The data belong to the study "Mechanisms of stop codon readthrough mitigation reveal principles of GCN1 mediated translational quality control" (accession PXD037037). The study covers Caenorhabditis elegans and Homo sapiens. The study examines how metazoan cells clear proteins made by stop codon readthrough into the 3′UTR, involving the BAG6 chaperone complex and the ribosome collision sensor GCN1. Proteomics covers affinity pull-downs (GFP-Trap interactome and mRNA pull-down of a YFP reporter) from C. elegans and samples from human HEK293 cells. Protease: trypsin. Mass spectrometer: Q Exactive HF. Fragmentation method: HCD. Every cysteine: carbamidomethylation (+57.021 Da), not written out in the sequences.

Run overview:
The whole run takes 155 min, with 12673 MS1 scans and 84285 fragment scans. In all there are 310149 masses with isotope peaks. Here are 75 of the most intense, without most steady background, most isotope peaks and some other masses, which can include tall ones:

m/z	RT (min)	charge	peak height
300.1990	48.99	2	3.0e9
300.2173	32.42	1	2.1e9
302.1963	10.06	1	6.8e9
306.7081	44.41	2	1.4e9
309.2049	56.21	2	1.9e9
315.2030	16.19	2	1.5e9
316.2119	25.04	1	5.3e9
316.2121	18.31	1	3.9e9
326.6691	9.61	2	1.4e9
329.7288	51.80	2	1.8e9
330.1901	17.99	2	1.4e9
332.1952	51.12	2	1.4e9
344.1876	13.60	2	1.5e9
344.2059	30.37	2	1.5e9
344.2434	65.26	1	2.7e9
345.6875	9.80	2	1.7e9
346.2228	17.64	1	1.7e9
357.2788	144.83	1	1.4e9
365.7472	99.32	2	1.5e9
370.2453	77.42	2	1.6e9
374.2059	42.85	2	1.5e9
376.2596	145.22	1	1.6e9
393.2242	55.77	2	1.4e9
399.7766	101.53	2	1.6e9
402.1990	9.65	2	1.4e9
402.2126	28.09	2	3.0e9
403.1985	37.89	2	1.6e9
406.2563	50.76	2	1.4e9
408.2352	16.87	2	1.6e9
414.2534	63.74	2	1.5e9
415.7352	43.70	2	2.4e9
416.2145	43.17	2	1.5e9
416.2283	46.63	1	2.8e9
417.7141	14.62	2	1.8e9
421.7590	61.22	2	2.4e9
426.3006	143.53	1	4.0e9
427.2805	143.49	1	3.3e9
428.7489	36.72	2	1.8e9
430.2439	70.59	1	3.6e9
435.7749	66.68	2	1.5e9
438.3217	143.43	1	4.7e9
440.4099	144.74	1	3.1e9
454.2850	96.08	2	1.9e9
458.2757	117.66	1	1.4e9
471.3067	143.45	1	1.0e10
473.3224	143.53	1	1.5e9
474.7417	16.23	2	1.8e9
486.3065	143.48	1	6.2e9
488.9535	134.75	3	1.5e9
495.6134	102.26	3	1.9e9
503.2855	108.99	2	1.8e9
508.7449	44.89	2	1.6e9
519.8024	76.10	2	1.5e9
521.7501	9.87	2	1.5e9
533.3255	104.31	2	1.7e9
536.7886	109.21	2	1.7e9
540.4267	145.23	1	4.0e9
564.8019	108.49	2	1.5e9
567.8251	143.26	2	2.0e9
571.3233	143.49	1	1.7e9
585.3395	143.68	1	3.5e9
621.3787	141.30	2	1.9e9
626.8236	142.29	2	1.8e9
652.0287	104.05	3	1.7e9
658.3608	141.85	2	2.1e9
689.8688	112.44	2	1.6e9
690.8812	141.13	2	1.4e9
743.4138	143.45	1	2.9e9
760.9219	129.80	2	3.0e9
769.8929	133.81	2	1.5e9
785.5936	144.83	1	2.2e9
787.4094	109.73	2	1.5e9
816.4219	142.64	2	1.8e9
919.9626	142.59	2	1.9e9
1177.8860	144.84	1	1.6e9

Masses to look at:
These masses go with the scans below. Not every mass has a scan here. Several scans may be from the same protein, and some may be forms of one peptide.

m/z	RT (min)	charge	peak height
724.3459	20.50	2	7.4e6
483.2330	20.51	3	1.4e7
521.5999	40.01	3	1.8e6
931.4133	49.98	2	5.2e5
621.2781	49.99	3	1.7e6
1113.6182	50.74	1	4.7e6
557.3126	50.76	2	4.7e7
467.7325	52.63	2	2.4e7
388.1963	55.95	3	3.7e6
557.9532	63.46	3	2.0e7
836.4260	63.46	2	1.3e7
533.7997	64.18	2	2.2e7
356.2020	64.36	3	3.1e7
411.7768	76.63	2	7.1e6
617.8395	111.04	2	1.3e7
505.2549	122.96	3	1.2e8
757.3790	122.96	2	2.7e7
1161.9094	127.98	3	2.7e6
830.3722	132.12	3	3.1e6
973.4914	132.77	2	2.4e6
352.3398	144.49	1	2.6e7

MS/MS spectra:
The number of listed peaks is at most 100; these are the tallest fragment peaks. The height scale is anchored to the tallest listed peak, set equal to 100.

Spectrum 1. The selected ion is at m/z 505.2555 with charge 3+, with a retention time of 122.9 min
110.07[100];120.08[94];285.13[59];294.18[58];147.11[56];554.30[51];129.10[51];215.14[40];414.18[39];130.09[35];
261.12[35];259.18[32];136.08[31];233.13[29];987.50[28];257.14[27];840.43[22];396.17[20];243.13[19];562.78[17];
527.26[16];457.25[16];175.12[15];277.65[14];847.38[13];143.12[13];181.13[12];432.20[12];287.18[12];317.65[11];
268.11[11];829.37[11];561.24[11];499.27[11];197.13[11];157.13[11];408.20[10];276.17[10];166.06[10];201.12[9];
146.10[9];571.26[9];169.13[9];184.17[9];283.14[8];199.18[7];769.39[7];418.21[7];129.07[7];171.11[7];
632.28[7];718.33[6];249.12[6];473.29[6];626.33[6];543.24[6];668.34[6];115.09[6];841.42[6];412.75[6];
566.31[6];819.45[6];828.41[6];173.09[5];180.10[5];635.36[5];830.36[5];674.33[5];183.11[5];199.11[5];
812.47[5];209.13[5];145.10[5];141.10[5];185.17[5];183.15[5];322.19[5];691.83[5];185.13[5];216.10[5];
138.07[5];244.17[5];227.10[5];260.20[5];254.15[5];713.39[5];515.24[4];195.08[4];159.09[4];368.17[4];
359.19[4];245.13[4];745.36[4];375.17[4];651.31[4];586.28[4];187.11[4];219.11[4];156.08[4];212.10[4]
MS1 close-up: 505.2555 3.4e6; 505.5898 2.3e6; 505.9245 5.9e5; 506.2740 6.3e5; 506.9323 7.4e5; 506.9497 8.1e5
Annotation: 147.11 -> y1+; 294.18 -> y2+; 457.25 -> y3+; 554.30 -> y4+; 277.65 -> y4++; 668.34 -> y5+; 769.39 -> y6+; 840.43 -> y7+; 987.50 -> y8+; 562.78 -> y9++; 243.13 -> b2+; 527.26 -> b4+; 674.33 -> b5+; 745.36 -> b6+; 129.10 -> y1-H2O+; 130.09 -> y1-NH3+; 276.17 -> y2-H2O+; 651.31 -> y5-NH3+; 691.83 -> y11-H2O++; 828.41 -> b7-H2O+; 215.14 -> a2+; 499.27 -> a4+; 145.10 -> int. AT-CO; 173.09 -> int. AT; 212.10 -> int. NP; 216.10 -> int. TN; 219.11 -> int. FA; 233.13 -> int. PY-CO; 257.14 -> int. FH-CO; 261.12 -> int. PY; 285.13 -> int. FH; 375.17 -> int. NPY; 396.17 -> int. EFH-H2O; 414.18 -> int. EFH; 432.20 -> int. FHF; 561.24 -> int. EFHF; 110.07 -> immonium H; 120.08 -> immonium F; 136.08 -> immonium Y
Leading candidate: IEFHFATNPYFK (99%)

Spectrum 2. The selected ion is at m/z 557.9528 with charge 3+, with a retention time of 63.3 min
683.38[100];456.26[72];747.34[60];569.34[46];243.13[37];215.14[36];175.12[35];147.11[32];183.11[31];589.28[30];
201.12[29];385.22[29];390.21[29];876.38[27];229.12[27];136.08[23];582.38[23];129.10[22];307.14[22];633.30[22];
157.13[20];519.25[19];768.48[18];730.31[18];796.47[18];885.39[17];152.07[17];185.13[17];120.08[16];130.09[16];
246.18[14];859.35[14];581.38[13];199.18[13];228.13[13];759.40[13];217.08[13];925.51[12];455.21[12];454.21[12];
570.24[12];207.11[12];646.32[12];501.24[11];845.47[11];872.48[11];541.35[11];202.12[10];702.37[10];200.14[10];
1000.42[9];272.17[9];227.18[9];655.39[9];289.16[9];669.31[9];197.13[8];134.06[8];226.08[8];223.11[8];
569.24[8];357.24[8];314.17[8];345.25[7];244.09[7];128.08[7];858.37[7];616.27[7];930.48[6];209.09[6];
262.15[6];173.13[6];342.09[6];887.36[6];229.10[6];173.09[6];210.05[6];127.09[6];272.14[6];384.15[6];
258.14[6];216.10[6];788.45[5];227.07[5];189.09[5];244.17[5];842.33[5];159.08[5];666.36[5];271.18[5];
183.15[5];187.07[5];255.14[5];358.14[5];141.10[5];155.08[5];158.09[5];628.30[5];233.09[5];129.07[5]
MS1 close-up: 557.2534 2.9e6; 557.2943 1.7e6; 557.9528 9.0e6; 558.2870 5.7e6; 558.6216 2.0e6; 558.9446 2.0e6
Annotation: 175.12 -> y1+; 289.16 -> y2+; 390.21 -> y3+; 519.25 -> y4+; 633.30 -> y5+; 747.34 -> y6+; 876.38 -> y7+; 385.22 -> b3+; 456.26 -> b4+; 569.34 -> b5+; 683.38 -> b6+; 796.47 -> b7+; 925.51 -> b8+; 158.09 -> y1-NH3+; 272.14 -> y2-NH3+; 501.24 -> y4-H2O+; 616.27 -> y5-NH3+; 730.31 -> y6-NH3+; 858.37 -> y7-H2O+; 859.35 -> y7-NH3+; 127.09 -> b2-NH3++; 666.36 -> b6-NH3+; 541.35 -> a5+; 655.39 -> a6+; 768.48 -> a7+; 358.14 -> int. ENN
Leading candidate: RLDAINLENNETNR (99%)

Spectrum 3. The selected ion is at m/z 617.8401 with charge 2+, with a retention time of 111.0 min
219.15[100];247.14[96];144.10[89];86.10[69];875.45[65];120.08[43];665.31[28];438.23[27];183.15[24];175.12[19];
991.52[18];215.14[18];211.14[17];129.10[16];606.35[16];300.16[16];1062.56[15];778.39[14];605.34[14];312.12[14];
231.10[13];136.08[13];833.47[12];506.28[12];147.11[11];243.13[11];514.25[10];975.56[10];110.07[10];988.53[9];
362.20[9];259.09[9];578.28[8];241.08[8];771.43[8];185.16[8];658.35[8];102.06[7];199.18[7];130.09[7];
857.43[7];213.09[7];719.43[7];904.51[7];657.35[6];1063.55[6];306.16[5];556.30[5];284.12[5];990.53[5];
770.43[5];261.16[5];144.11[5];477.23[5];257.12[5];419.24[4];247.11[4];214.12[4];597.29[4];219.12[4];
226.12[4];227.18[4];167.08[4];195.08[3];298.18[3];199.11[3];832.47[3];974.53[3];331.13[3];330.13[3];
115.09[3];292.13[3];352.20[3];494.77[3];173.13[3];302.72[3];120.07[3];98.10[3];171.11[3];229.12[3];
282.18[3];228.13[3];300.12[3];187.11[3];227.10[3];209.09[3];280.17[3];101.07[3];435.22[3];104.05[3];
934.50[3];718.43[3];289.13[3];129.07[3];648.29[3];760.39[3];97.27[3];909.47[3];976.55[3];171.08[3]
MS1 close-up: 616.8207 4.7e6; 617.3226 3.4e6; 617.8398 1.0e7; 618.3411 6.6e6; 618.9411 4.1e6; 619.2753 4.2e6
Annotation: 147.11 -> y1+; 261.16 -> y2+; 362.20 -> y3+; 477.23 -> y4+; 578.28 -> y5+; 665.31 -> y6+; 778.39 -> y7+; 875.45 -> y8+; 438.23 -> y8++; 988.53 -> y9+; 494.77 -> y9++; 247.14 -> b2+; 129.10 -> y1-H2O+; 130.09 -> y1-NH3+; 648.29 -> y6-NH3+; 760.39 -> y7-H2O+; 857.43 -> y8-H2O+; 219.15 -> a2+; 183.15 -> int. IP-CO; 211.14 -> int. IP; 280.17 -> int. PLS-H2O; 298.18 -> int. PLS; 514.25 -> int. PLSTD; 86.10 -> immonium L/I; 120.08 -> immonium F
Leading candidate: FVIPLSTDTNK (99%)

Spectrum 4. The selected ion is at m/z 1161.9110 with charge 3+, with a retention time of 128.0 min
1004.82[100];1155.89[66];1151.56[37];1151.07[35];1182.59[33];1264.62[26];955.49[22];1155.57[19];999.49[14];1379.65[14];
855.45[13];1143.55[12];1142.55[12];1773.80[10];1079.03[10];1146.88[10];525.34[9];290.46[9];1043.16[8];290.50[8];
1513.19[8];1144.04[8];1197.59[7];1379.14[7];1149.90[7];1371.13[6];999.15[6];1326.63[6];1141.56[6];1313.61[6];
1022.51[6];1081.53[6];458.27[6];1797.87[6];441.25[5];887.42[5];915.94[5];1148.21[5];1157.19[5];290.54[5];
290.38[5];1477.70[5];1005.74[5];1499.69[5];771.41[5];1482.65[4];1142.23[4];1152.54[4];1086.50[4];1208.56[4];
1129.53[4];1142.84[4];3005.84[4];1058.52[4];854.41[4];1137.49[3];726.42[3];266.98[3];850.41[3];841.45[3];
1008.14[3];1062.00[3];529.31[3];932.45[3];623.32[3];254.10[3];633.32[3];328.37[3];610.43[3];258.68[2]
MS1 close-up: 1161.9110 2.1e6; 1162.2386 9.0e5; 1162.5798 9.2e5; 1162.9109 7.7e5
Annotation: 458.27 -> y4+; 529.31 -> y5+; 771.41 -> y8+; 1081.53 -> y10+; 1182.59 -> y11+; 1773.80 -> y17+; 887.42 -> y17++; 1022.51 -> y19++; 1079.03 -> y20++; 1143.55 -> y21++; 1264.62 -> y23++; 1379.14 -> y25++; 1043.16 -> y28+++; 726.42 -> b6+; 955.49 -> b8+; 1197.59 -> b10+; 855.45 -> b14++; 1151.07 -> b20++; 1477.70 -> b26++; 1513.19 -> b27++; 441.25 -> y4-NH3+; 1313.61 -> y24-NH3++; 1142.55 -> b20-NH3++; 1155.57 -> p-H2O+++; 1155.89 -> p-NH3+++; 1379.65 -> y25++ iso1
Leading candidate: LLEDVRNDLEELNRPGHNADTFYAGNAPVSR picked at isotope +1 (90%)

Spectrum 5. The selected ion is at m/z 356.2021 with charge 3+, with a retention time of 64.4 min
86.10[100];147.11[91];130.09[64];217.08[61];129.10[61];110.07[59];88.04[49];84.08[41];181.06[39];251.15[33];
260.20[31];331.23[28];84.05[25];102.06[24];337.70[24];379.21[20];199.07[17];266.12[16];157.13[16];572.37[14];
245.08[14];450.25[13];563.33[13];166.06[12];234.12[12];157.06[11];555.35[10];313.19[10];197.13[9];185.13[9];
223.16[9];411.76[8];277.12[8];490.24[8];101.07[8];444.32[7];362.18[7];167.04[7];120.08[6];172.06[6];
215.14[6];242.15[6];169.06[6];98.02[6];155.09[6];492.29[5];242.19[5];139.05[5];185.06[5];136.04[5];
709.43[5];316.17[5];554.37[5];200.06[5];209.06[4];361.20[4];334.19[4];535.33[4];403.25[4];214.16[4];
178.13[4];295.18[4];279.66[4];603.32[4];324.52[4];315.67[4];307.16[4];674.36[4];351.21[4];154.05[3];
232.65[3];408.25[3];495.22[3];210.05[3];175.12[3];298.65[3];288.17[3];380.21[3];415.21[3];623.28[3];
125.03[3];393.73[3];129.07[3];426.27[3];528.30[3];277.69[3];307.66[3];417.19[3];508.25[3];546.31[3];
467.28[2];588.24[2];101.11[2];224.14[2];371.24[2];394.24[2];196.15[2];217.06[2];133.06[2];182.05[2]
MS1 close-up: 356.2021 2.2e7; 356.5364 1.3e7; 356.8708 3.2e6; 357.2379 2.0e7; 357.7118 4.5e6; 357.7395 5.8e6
Annotation: 147.11 -> y1+; 260.20 -> y2+; 331.23 -> y3+; 444.32 -> y4+; 572.37 -> y5+; 709.43 -> y6+; 411.76 -> y7++; 245.08 -> b2+; 495.22 -> b4+; 623.28 -> b5+; 129.10 -> y1-H2O+; 130.09 -> y1-NH3+; 242.19 -> y2-H2O+; 555.35 -> y5-NH3+; 403.25 -> y7-NH3++; 467.28 -> y8-H2O++; 88.04 -> a1+; 217.08 -> a2+; 157.13 -> int. IA-CO; 185.13 -> int. IA; 214.16 -> int. QI-CO; 223.16 -> int. LH-CO; 242.15 -> int. QI; 251.15 -> int. LH; 266.12 -> int. HQ; 313.19 -> int. QIA; 379.21 -> int. LHQ; 426.27 -> int. QIAL; 450.25 -> int. HQIA; 492.29 -> int. LHQI; 508.25 -> int. ELHQ; 84.05 -> immonium E-H2O; 84.08 -> immonium K-NH3; 86.10 -> immonium L/I; 101.07 -> immonium Q; 101.11 -> immonium K; 102.06 -> immonium E; 110.07 -> immonium H
Leading candidate: DELHQIALK (99%)

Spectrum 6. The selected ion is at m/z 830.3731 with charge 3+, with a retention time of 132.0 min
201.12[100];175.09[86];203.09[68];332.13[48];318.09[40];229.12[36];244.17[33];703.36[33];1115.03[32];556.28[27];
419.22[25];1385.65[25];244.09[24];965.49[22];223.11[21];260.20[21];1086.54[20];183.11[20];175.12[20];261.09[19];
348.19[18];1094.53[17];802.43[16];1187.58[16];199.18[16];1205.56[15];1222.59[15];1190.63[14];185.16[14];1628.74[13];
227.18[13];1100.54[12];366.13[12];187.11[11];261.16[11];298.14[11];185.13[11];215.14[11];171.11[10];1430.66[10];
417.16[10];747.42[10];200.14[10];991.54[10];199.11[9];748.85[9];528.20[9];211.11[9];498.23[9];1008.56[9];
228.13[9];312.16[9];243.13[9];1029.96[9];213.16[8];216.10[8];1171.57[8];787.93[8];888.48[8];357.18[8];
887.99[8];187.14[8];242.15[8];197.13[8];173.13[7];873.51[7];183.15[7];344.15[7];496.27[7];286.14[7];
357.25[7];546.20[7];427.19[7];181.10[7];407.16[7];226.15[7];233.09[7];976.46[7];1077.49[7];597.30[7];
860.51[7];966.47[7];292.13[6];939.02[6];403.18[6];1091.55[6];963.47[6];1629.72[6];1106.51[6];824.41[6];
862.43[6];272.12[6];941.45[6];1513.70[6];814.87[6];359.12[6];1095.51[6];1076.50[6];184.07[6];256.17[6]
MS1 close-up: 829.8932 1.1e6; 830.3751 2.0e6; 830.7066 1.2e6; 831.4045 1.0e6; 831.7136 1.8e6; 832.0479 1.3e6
Annotation: 261.16 -> y2+; 348.19 -> y3+; 419.22 -> y4+; 556.28 -> y5+; 703.36 -> y6+; 802.43 -> y7+; 965.49 -> y8+; 1094.53 -> y9+; 1222.59 -> y10+; 1385.65 -> y11+; 1513.70 -> y12+; 1628.74 -> y13+; 814.87 -> y13++; 1029.96 -> y17++; 203.09 -> b2+; 332.13 -> b3+; 1077.49 -> y9-NH3+; 1205.56 -> y10-NH3+; 748.85 -> y12-NH3++; 175.09 -> a2+; 318.09 -> int. SDD; 344.15 -> int. DDI; 357.18 -> int. IDQ; 407.16 -> int. DQY; 417.16 -> int. VSDD
Leading candidate: AMEVSDDIDQYQEYVFHASNK (99%)

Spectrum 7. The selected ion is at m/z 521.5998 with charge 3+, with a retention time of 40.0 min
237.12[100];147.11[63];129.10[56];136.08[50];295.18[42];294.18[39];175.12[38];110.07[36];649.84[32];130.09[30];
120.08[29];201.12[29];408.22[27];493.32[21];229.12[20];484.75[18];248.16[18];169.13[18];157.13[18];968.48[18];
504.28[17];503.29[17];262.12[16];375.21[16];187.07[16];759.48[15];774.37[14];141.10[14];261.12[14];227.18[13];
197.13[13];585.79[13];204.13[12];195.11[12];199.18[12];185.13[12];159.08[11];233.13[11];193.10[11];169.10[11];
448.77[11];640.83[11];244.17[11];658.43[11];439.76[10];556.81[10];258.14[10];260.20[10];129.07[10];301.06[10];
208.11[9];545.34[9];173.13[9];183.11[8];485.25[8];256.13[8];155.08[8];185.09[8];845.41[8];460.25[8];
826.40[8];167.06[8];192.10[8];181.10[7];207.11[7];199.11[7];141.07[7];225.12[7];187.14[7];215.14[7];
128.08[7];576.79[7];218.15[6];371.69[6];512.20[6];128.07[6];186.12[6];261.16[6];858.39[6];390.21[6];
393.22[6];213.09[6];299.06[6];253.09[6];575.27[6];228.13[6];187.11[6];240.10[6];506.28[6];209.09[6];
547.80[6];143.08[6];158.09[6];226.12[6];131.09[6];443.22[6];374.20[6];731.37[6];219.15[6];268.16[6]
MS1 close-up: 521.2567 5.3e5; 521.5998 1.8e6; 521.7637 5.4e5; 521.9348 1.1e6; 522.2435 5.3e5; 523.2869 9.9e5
Annotation: 147.11 -> y1+; 545.34 -> y4+; 658.43 -> y5+; 759.48 -> y6+; 448.77 -> y7++; 506.28 -> y8++; 556.81 -> y9++; 649.84 -> y11++; 731.37 -> y12++; 129.10 -> y1-H2O+; 130.09 -> y1-NH3+; 439.76 -> y7-H2O++; 547.80 -> y9-H2O++; 640.83 -> y11-H2O++; 237.12 -> a2+; 110.07 -> immonium H; 136.08 -> immonium Y
Leading candidate: TYGETDHTLLERK (99%)

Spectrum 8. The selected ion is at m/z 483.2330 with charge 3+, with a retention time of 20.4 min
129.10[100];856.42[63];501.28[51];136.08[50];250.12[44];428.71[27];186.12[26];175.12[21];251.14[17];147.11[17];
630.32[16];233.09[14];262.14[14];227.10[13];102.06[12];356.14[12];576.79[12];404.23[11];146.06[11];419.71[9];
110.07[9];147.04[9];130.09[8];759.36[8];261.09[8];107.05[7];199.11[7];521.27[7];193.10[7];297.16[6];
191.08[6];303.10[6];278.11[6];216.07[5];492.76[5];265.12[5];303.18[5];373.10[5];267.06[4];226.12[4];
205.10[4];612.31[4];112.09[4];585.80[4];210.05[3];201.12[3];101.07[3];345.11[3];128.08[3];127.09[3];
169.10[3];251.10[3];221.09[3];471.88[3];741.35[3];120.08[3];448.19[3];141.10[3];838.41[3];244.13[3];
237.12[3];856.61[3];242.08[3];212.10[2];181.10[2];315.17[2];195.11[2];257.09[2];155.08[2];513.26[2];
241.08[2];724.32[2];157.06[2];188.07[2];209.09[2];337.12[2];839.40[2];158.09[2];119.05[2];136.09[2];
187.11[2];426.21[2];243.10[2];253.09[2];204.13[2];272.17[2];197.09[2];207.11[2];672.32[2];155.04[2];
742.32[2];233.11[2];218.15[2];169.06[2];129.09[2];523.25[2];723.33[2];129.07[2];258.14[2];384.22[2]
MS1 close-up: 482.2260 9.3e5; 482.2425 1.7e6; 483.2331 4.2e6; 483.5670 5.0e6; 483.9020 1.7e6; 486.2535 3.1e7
Annotation: 175.12 -> y1+; 303.18 -> y2+; 404.23 -> y3+; 501.28 -> y4+; 251.14 -> y4++; 630.32 -> y5+; 759.36 -> y6+; 856.42 -> y7+; 428.71 -> y7++; 492.76 -> y8++; 521.27 -> y9++; 585.80 -> y10++; 278.11 -> b2+; 158.09 -> y1-NH3+; 612.31 -> y5-H2O+; 741.35 -> y6-H2O+; 838.41 -> y7-H2O+; 839.40 -> y7-NH3+; 419.71 -> y7-H2O++; 576.79 -> y10-H2O++; 261.09 -> b2-NH3+; 250.12 -> a2+; 181.10 -> int. PT-H2O; 186.12 -> int. GK; 199.11 -> int. PT; 209.09 -> int. PE-H2O; 227.10 -> int. PE; 297.16 -> int. EGK-H2O; 315.17 -> int. EGK; 356.14 -> int. PEE; 101.07 -> immonium Q; 102.06 -> immonium E; 112.09 -> immonium R-NH3; 136.08 -> immonium Y
Leading candidate: NYEGKPEEPTQR (99%)

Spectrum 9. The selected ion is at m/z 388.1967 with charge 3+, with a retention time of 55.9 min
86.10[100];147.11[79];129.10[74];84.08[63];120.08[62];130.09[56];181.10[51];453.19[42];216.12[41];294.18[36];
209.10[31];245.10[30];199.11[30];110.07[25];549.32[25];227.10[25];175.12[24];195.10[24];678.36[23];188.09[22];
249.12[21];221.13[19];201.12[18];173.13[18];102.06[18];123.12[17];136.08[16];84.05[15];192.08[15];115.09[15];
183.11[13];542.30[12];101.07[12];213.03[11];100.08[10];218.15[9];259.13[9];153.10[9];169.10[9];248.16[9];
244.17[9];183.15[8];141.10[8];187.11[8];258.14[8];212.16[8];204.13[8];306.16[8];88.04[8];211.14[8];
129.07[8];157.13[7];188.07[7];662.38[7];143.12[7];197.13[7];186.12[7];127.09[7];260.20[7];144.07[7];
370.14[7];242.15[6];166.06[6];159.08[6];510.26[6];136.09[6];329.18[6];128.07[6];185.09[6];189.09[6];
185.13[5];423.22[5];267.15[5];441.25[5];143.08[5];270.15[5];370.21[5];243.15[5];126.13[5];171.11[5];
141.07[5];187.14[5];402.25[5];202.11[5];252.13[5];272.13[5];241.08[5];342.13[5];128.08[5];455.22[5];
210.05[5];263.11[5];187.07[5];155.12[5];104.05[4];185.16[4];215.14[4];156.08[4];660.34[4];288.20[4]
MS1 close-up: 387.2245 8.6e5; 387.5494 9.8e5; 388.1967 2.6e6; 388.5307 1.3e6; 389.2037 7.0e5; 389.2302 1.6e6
Annotation: 147.11 -> y1+; 294.18 -> y2+; 441.25 -> y3+; 221.13 -> y3++; 542.30 -> y4+; 209.10 -> b2+; 306.16 -> b3+; 453.19 -> b4+; 227.10 -> b4++; 129.10 -> y1-H2O+; 130.09 -> y1-NH3+; 252.13 -> int. PAT-H2O; 270.15 -> int. PAT; 84.08 -> immonium K-NH3; 104.05 -> immonium M; 110.07 -> immonium H; 120.08 -> immonium F
Leading candidate: AHPM[Oxidation]PATFFK (99%)

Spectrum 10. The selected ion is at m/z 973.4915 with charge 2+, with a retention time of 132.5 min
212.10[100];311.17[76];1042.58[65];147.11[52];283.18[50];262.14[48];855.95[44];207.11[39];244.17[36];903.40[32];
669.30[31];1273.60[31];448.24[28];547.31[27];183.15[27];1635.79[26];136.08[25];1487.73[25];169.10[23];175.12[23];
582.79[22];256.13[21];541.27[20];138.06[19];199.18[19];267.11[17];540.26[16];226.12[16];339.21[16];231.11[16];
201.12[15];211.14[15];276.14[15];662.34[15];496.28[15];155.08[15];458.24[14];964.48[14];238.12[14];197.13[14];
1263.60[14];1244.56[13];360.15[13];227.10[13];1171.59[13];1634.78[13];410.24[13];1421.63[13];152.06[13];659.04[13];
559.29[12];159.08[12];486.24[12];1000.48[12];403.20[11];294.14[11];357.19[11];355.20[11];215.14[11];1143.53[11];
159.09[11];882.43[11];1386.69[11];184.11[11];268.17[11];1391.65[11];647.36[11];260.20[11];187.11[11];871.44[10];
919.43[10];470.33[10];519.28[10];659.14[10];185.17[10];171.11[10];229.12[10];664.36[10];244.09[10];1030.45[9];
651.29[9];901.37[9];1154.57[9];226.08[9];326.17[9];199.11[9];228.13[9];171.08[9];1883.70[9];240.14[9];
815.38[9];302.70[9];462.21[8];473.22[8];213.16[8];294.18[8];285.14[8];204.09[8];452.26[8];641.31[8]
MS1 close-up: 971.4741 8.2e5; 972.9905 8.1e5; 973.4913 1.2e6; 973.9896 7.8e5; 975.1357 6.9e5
Annotation: 147.11 -> y1+; 262.14 -> y2+; 448.24 -> y4+; 547.31 -> y5+; 662.34 -> y6+; 1042.58 -> y10+; 855.95 -> y16++; 403.20 -> b4+; 903.40 -> b8+; 207.11 -> a2+; 964.48 -> p-NH3++; 238.12 -> int. PAS-H2O; 256.13 -> int. PAS; 268.17 -> int. PGL; 496.28 -> int. PGLLD; 540.26 -> int. PASFH; 669.30 -> int. PASFHE
Leading candidate: SFPASFHEPGLLDVSVDK picked at isotope +1 (85%)

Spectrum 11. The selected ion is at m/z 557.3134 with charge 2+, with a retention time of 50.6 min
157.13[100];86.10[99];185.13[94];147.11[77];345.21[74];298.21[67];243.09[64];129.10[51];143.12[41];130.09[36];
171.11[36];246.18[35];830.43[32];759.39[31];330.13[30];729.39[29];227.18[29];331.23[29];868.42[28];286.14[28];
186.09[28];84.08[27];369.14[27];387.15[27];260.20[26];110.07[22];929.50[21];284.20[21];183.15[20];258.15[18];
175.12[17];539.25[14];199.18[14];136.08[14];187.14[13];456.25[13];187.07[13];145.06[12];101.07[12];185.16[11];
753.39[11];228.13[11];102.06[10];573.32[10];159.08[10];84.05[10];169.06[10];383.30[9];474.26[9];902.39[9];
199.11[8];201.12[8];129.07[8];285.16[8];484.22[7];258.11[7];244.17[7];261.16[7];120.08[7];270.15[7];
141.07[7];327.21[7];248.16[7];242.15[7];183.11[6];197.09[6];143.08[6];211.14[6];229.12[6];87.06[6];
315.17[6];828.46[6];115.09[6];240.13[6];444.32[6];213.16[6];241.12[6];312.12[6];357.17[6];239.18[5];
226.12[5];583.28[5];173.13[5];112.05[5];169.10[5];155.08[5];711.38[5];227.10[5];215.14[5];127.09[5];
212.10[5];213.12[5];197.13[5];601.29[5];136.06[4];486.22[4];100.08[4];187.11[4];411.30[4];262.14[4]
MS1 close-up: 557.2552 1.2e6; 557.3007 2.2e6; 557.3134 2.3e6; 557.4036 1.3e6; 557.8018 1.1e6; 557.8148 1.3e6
Annotation: 147.11 -> y1+; 248.16 -> y2+; 345.21 -> y3+; 474.26 -> y4+; 573.32 -> y5+; 759.39 -> y7+; 830.43 -> y8+; 929.50 -> y9+; 185.13 -> b2+; 284.20 -> b3+; 129.10 -> y1-H2O+; 130.09 -> y1-NH3+; 327.21 -> y3-H2O+; 456.25 -> y4-H2O+; 157.13 -> a2+; 228.13 -> int. VAG; 258.11 -> int. AGE; 84.05 -> immonium E-H2O; 84.08 -> immonium K-NH3; 86.10 -> immonium L/I; 102.06 -> immonium E
Leading candidate: AIVAGEVEPTK (99%)
Probable second peptide in the scan: DGLVPRDDVK (2+, m/z 557.30): 246.18 -> y2+; 286.14 -> b3+; 729.39 -> y6+; 753.39 -> b7+; 828.46 -> y7+; 868.42 -> b8+

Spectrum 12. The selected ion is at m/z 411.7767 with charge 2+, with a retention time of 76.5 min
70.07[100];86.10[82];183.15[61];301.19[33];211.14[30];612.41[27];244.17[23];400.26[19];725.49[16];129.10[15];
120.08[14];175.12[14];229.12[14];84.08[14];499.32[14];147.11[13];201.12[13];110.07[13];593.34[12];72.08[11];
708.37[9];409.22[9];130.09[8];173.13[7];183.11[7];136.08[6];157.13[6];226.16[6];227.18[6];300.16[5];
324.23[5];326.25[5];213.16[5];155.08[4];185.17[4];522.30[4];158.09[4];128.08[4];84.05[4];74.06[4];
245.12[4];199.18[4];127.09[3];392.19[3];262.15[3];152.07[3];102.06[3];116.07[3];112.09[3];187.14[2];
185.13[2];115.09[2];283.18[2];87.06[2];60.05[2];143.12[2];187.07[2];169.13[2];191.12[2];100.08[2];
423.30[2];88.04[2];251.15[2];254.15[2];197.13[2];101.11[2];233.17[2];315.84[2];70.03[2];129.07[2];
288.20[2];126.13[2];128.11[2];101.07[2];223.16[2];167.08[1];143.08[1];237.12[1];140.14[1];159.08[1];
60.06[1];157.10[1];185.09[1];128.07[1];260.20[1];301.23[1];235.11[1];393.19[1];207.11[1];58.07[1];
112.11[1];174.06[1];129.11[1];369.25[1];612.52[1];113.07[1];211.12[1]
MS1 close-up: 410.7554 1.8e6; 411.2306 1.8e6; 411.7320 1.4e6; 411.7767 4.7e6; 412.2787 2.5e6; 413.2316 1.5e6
Annotation: 147.11 -> y1+; 244.17 -> y2+; 301.19 -> y3+; 400.26 -> y4+; 499.32 -> y5+; 612.41 -> y6+; 725.49 -> y7+; 211.14 -> b2+; 324.23 -> b3+; 423.30 -> b4+; 129.10 -> y1-H2O+; 130.09 -> y1-NH3+; 226.16 -> y2-H2O+; 283.18 -> y3-H2O+; 183.15 -> a2+; 127.09 -> int. GP-CO; 155.08 -> int. GP; 157.10 -> int. VG; 185.17 -> int. IV-CO; 199.18 -> int. LI-CO; 213.16 -> int. IV; 227.18 -> int. LI; 254.15 -> int. VGP; 326.25 -> int. LIV; 369.25 -> int. IVVG; 70.07 -> immonium P; 72.08 -> immonium V; 84.08 -> immonium K-NH3; 86.10 -> immonium L/I; 101.11 -> immonium K
Leading candidate: PLIVVGPK (99%)

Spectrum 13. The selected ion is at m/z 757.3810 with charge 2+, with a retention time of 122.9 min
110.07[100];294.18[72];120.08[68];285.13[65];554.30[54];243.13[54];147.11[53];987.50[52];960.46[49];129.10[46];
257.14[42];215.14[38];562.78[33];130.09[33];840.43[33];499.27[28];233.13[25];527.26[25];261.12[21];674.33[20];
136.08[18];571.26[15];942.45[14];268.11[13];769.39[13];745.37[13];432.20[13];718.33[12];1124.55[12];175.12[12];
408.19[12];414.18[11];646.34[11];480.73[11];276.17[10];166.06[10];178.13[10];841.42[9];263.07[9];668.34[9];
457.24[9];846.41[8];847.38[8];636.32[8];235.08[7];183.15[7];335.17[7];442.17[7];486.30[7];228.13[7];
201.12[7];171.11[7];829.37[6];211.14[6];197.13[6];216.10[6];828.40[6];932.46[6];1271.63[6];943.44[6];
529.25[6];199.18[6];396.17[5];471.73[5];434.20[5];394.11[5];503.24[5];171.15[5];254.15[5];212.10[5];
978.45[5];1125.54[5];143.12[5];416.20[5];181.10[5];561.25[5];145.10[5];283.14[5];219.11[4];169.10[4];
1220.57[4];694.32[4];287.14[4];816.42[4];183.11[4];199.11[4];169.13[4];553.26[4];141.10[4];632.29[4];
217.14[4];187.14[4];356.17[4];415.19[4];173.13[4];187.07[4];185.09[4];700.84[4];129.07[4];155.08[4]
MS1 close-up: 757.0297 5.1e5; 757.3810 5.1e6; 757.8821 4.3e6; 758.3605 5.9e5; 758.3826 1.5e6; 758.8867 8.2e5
The same neutral mass as scan 1, at another charge and at about the same time. The peaks in common include that scan's y2+, y3+, y4+, y5+, y6+, y7+, y8+ and y9++.
Annotation: 147.11 -> y1+; 294.18 -> y2+; 457.24 -> y3+; 554.30 -> y4+; 668.34 -> y5+; 769.39 -> y6+; 840.43 -> y7+; 987.50 -> y8+; 1124.55 -> y9+; 562.78 -> y9++; 1271.63 -> y10+; 636.32 -> y10++; 700.84 -> y11++; 243.13 -> b2+; 527.26 -> b4+; 674.33 -> b5+; 745.37 -> b6+; 846.41 -> b7+; 960.46 -> b8+; 480.73 -> b8++; 529.25 -> b9++; 1220.57 -> b10+; 129.10 -> y1-H2O+; 130.09 -> y1-NH3+; 276.17 -> y2-H2O+; 828.40 -> b7-H2O+; 942.45 -> b8-H2O+; 943.44 -> b8-NH3+; 471.73 -> b8-H2O++; 215.14 -> a2+; 499.27 -> a4+; 646.34 -> a5+; 932.46 -> a8+; 212.10 -> int. NP; 216.10 -> int. TN; 219.11 -> int. FA; 233.13 -> int. PY-CO; 257.14 -> int. FH-CO; 261.12 -> int. PY; 285.13 -> int. FH; 287.14 -> int. ATN; 356.17 -> int. HFA; 396.17 -> int. EFH-H2O; 408.19 -> int. PYF; 414.18 -> int. EFH; 432.20 -> int. FHF; 434.20 -> int. FATN; 503.24 -> int. FHFA; 561.25 -> int. EFHF; 110.07 -> immonium H; 120.08 -> immonium F; 136.08 -> immonium Y
Leading candidate: IEFHFATNPYFK (99%)

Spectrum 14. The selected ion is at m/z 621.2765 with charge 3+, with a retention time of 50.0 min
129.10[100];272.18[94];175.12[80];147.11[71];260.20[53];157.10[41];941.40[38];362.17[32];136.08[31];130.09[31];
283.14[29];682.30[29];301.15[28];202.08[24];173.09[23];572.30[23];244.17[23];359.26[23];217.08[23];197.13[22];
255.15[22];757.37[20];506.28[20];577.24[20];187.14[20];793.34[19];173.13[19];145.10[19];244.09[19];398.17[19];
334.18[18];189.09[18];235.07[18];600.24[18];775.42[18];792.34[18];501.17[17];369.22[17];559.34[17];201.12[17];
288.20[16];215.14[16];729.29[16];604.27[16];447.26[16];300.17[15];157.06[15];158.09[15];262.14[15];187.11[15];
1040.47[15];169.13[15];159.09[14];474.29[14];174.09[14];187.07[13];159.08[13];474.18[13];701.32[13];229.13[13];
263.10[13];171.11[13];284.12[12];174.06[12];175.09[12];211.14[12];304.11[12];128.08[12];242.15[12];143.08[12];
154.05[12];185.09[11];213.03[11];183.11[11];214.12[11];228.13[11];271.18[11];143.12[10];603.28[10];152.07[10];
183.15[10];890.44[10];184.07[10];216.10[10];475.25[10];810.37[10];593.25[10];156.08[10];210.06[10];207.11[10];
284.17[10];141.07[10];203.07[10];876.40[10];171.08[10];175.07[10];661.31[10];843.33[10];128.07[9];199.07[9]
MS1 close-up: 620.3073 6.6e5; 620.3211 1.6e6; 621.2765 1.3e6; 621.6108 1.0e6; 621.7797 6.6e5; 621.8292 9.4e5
Annotation: 147.11 -> y1+; 260.20 -> y2+; 187.14 -> y3++; 559.34 -> y5+; 775.42 -> y7+; 890.44 -> y8+; 235.07 -> b2+; 501.17 -> b4+; 600.24 -> b5+; 729.29 -> b6+; 843.33 -> b7+; 129.10 -> y1-H2O+; 130.09 -> y1-NH3+; 171.08 -> b2-CH4SO+
Leading candidate: M[Oxidation]SHEVENEDSEGELLK (99%)

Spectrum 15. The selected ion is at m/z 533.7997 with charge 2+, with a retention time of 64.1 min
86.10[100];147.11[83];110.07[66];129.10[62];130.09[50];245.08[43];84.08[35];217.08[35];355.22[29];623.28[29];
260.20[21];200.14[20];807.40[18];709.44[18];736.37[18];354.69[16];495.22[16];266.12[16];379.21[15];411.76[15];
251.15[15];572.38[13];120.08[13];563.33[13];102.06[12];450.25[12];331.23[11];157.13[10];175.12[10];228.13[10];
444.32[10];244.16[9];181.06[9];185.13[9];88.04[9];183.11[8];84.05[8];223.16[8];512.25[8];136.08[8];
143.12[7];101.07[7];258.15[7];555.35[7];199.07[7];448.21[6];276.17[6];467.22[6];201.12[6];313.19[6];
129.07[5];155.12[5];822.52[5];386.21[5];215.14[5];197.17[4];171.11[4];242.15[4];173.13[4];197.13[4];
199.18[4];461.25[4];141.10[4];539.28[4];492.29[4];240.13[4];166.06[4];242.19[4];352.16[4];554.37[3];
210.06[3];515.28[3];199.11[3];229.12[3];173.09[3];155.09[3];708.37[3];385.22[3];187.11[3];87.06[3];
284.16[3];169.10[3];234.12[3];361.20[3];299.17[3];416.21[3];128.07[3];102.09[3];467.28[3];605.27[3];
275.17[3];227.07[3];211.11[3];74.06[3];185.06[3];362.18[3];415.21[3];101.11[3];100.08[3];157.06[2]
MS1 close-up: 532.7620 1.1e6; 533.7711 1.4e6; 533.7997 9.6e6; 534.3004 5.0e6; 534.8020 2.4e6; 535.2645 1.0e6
The same neutral mass as scan 5, at another charge and at about the same time. Recurring here: that scan's b5+, y1+, y2+, y3+, y4+, y5+, y6+ and y7++.
Annotation: 147.11 -> y1+; 260.20 -> y2+; 331.23 -> y3+; 444.32 -> y4+; 572.38 -> y5+; 709.44 -> y6+; 355.22 -> y6++; 822.52 -> y7+; 411.76 -> y7++; 245.08 -> b2+; 495.22 -> b4+; 623.28 -> b5+; 736.37 -> b6+; 807.40 -> b7+; 129.10 -> y1-H2O+; 130.09 -> y1-NH3+; 242.19 -> y2-H2O+; 555.35 -> y5-NH3+; 467.28 -> y8-H2O++; 227.07 -> b2-H2O+; 605.27 -> b5-H2O+; 88.04 -> a1+; 217.08 -> a2+; 467.22 -> a4+; 708.37 -> a6+; 157.13 -> int. IA-CO; 185.13 -> int. IA; 223.16 -> int. LH-CO; 242.15 -> int. QI; 251.15 -> int. LH; 266.12 -> int. HQ; 313.19 -> int. QIA; 379.21 -> int. LHQ; 450.25 -> int. HQIA; 492.29 -> int. LHQI; 84.05 -> immonium E-H2O; 84.08 -> immonium K-NH3; 86.10 -> immonium L/I; 101.07 -> immonium Q; 101.11 -> immonium K; 102.06 -> immonium E; 110.07 -> immonium H
Leading candidate: DELHQIALK (99%)

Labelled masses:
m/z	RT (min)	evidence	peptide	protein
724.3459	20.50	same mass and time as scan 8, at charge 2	NYEGKPEEPTQR	mct-2
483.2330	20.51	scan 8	NYEGKPEEPTQR	mct-2
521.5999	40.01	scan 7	TYGETDHTLLERK	hpd-1
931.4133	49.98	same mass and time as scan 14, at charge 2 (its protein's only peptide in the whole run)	M[Oxidation]SHEVENEDSEGELLK	T27F6.6 (rests on one peptide)
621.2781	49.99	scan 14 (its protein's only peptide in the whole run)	M[Oxidation]SHEVENEDSEGELLK	T27F6.6 (rests on one peptide)
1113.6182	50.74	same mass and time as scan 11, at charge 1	AIVAGEVEPTK	nap-1
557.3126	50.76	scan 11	AIVAGEVEPTK	nap-1
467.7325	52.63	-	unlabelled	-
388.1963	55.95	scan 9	AHPM[Oxidation]PATFFK	hpd-1
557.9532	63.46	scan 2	RLDAINLENNETNR	aldo-2
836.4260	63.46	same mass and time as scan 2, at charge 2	RLDAINLENNETNR	aldo-2
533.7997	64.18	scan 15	DELHQIALK	aldo-2
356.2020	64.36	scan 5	DELHQIALK	aldo-2
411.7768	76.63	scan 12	PLIVVGPK	ogdh-2
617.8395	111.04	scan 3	FVIPLSTDTNK	HotDog ACOT-type domain-containing protein (O16725)
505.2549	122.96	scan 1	IEFHFATNPYFK	nap-1
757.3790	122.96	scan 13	IEFHFATNPYFK	nap-1
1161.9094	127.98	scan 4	LLEDVRNDLEELNRPGHNADTFYAGNAPVSR picked at isotope +1	mct-2
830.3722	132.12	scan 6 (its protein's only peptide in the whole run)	AMEVSDDIDQYQEYVFHASNK	Peptidase_M13 domain-containing protein (Q09393) (rests on one peptide)
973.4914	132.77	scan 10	SFPASFHEPGLLDVSVDK picked at isotope +1	Transmembrane protein (Q19393)
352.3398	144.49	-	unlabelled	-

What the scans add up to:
- Scans 1, 11 and 13: 2 peptides of Nucleosome assembly protein 1-like 1 (nap-1, Q19007). These scans cover residues 71-81 and 158-169 of its 316 residues.
- Scans 2, 5 and 15: 2 peptides of Fructose-bisphosphate aldolase 2 (aldo-2, P46563). These scans cover residues 18-26 and 47-60 of its 366 residues.
- Scans 4 and 8: 2 peptides of Major facilitator superfamily (MFS) profile domain-containing protein (mct-2, Q9UAT3). These scans cover residues 242-284 of its 544 residues.
- Scans 7 and 9: 2 peptides of 4-hydroxyphenylpyruvate dioxygenase (hpd-1, Q22633). These scans cover residues 137-149 and 161-170 of its 393 residues.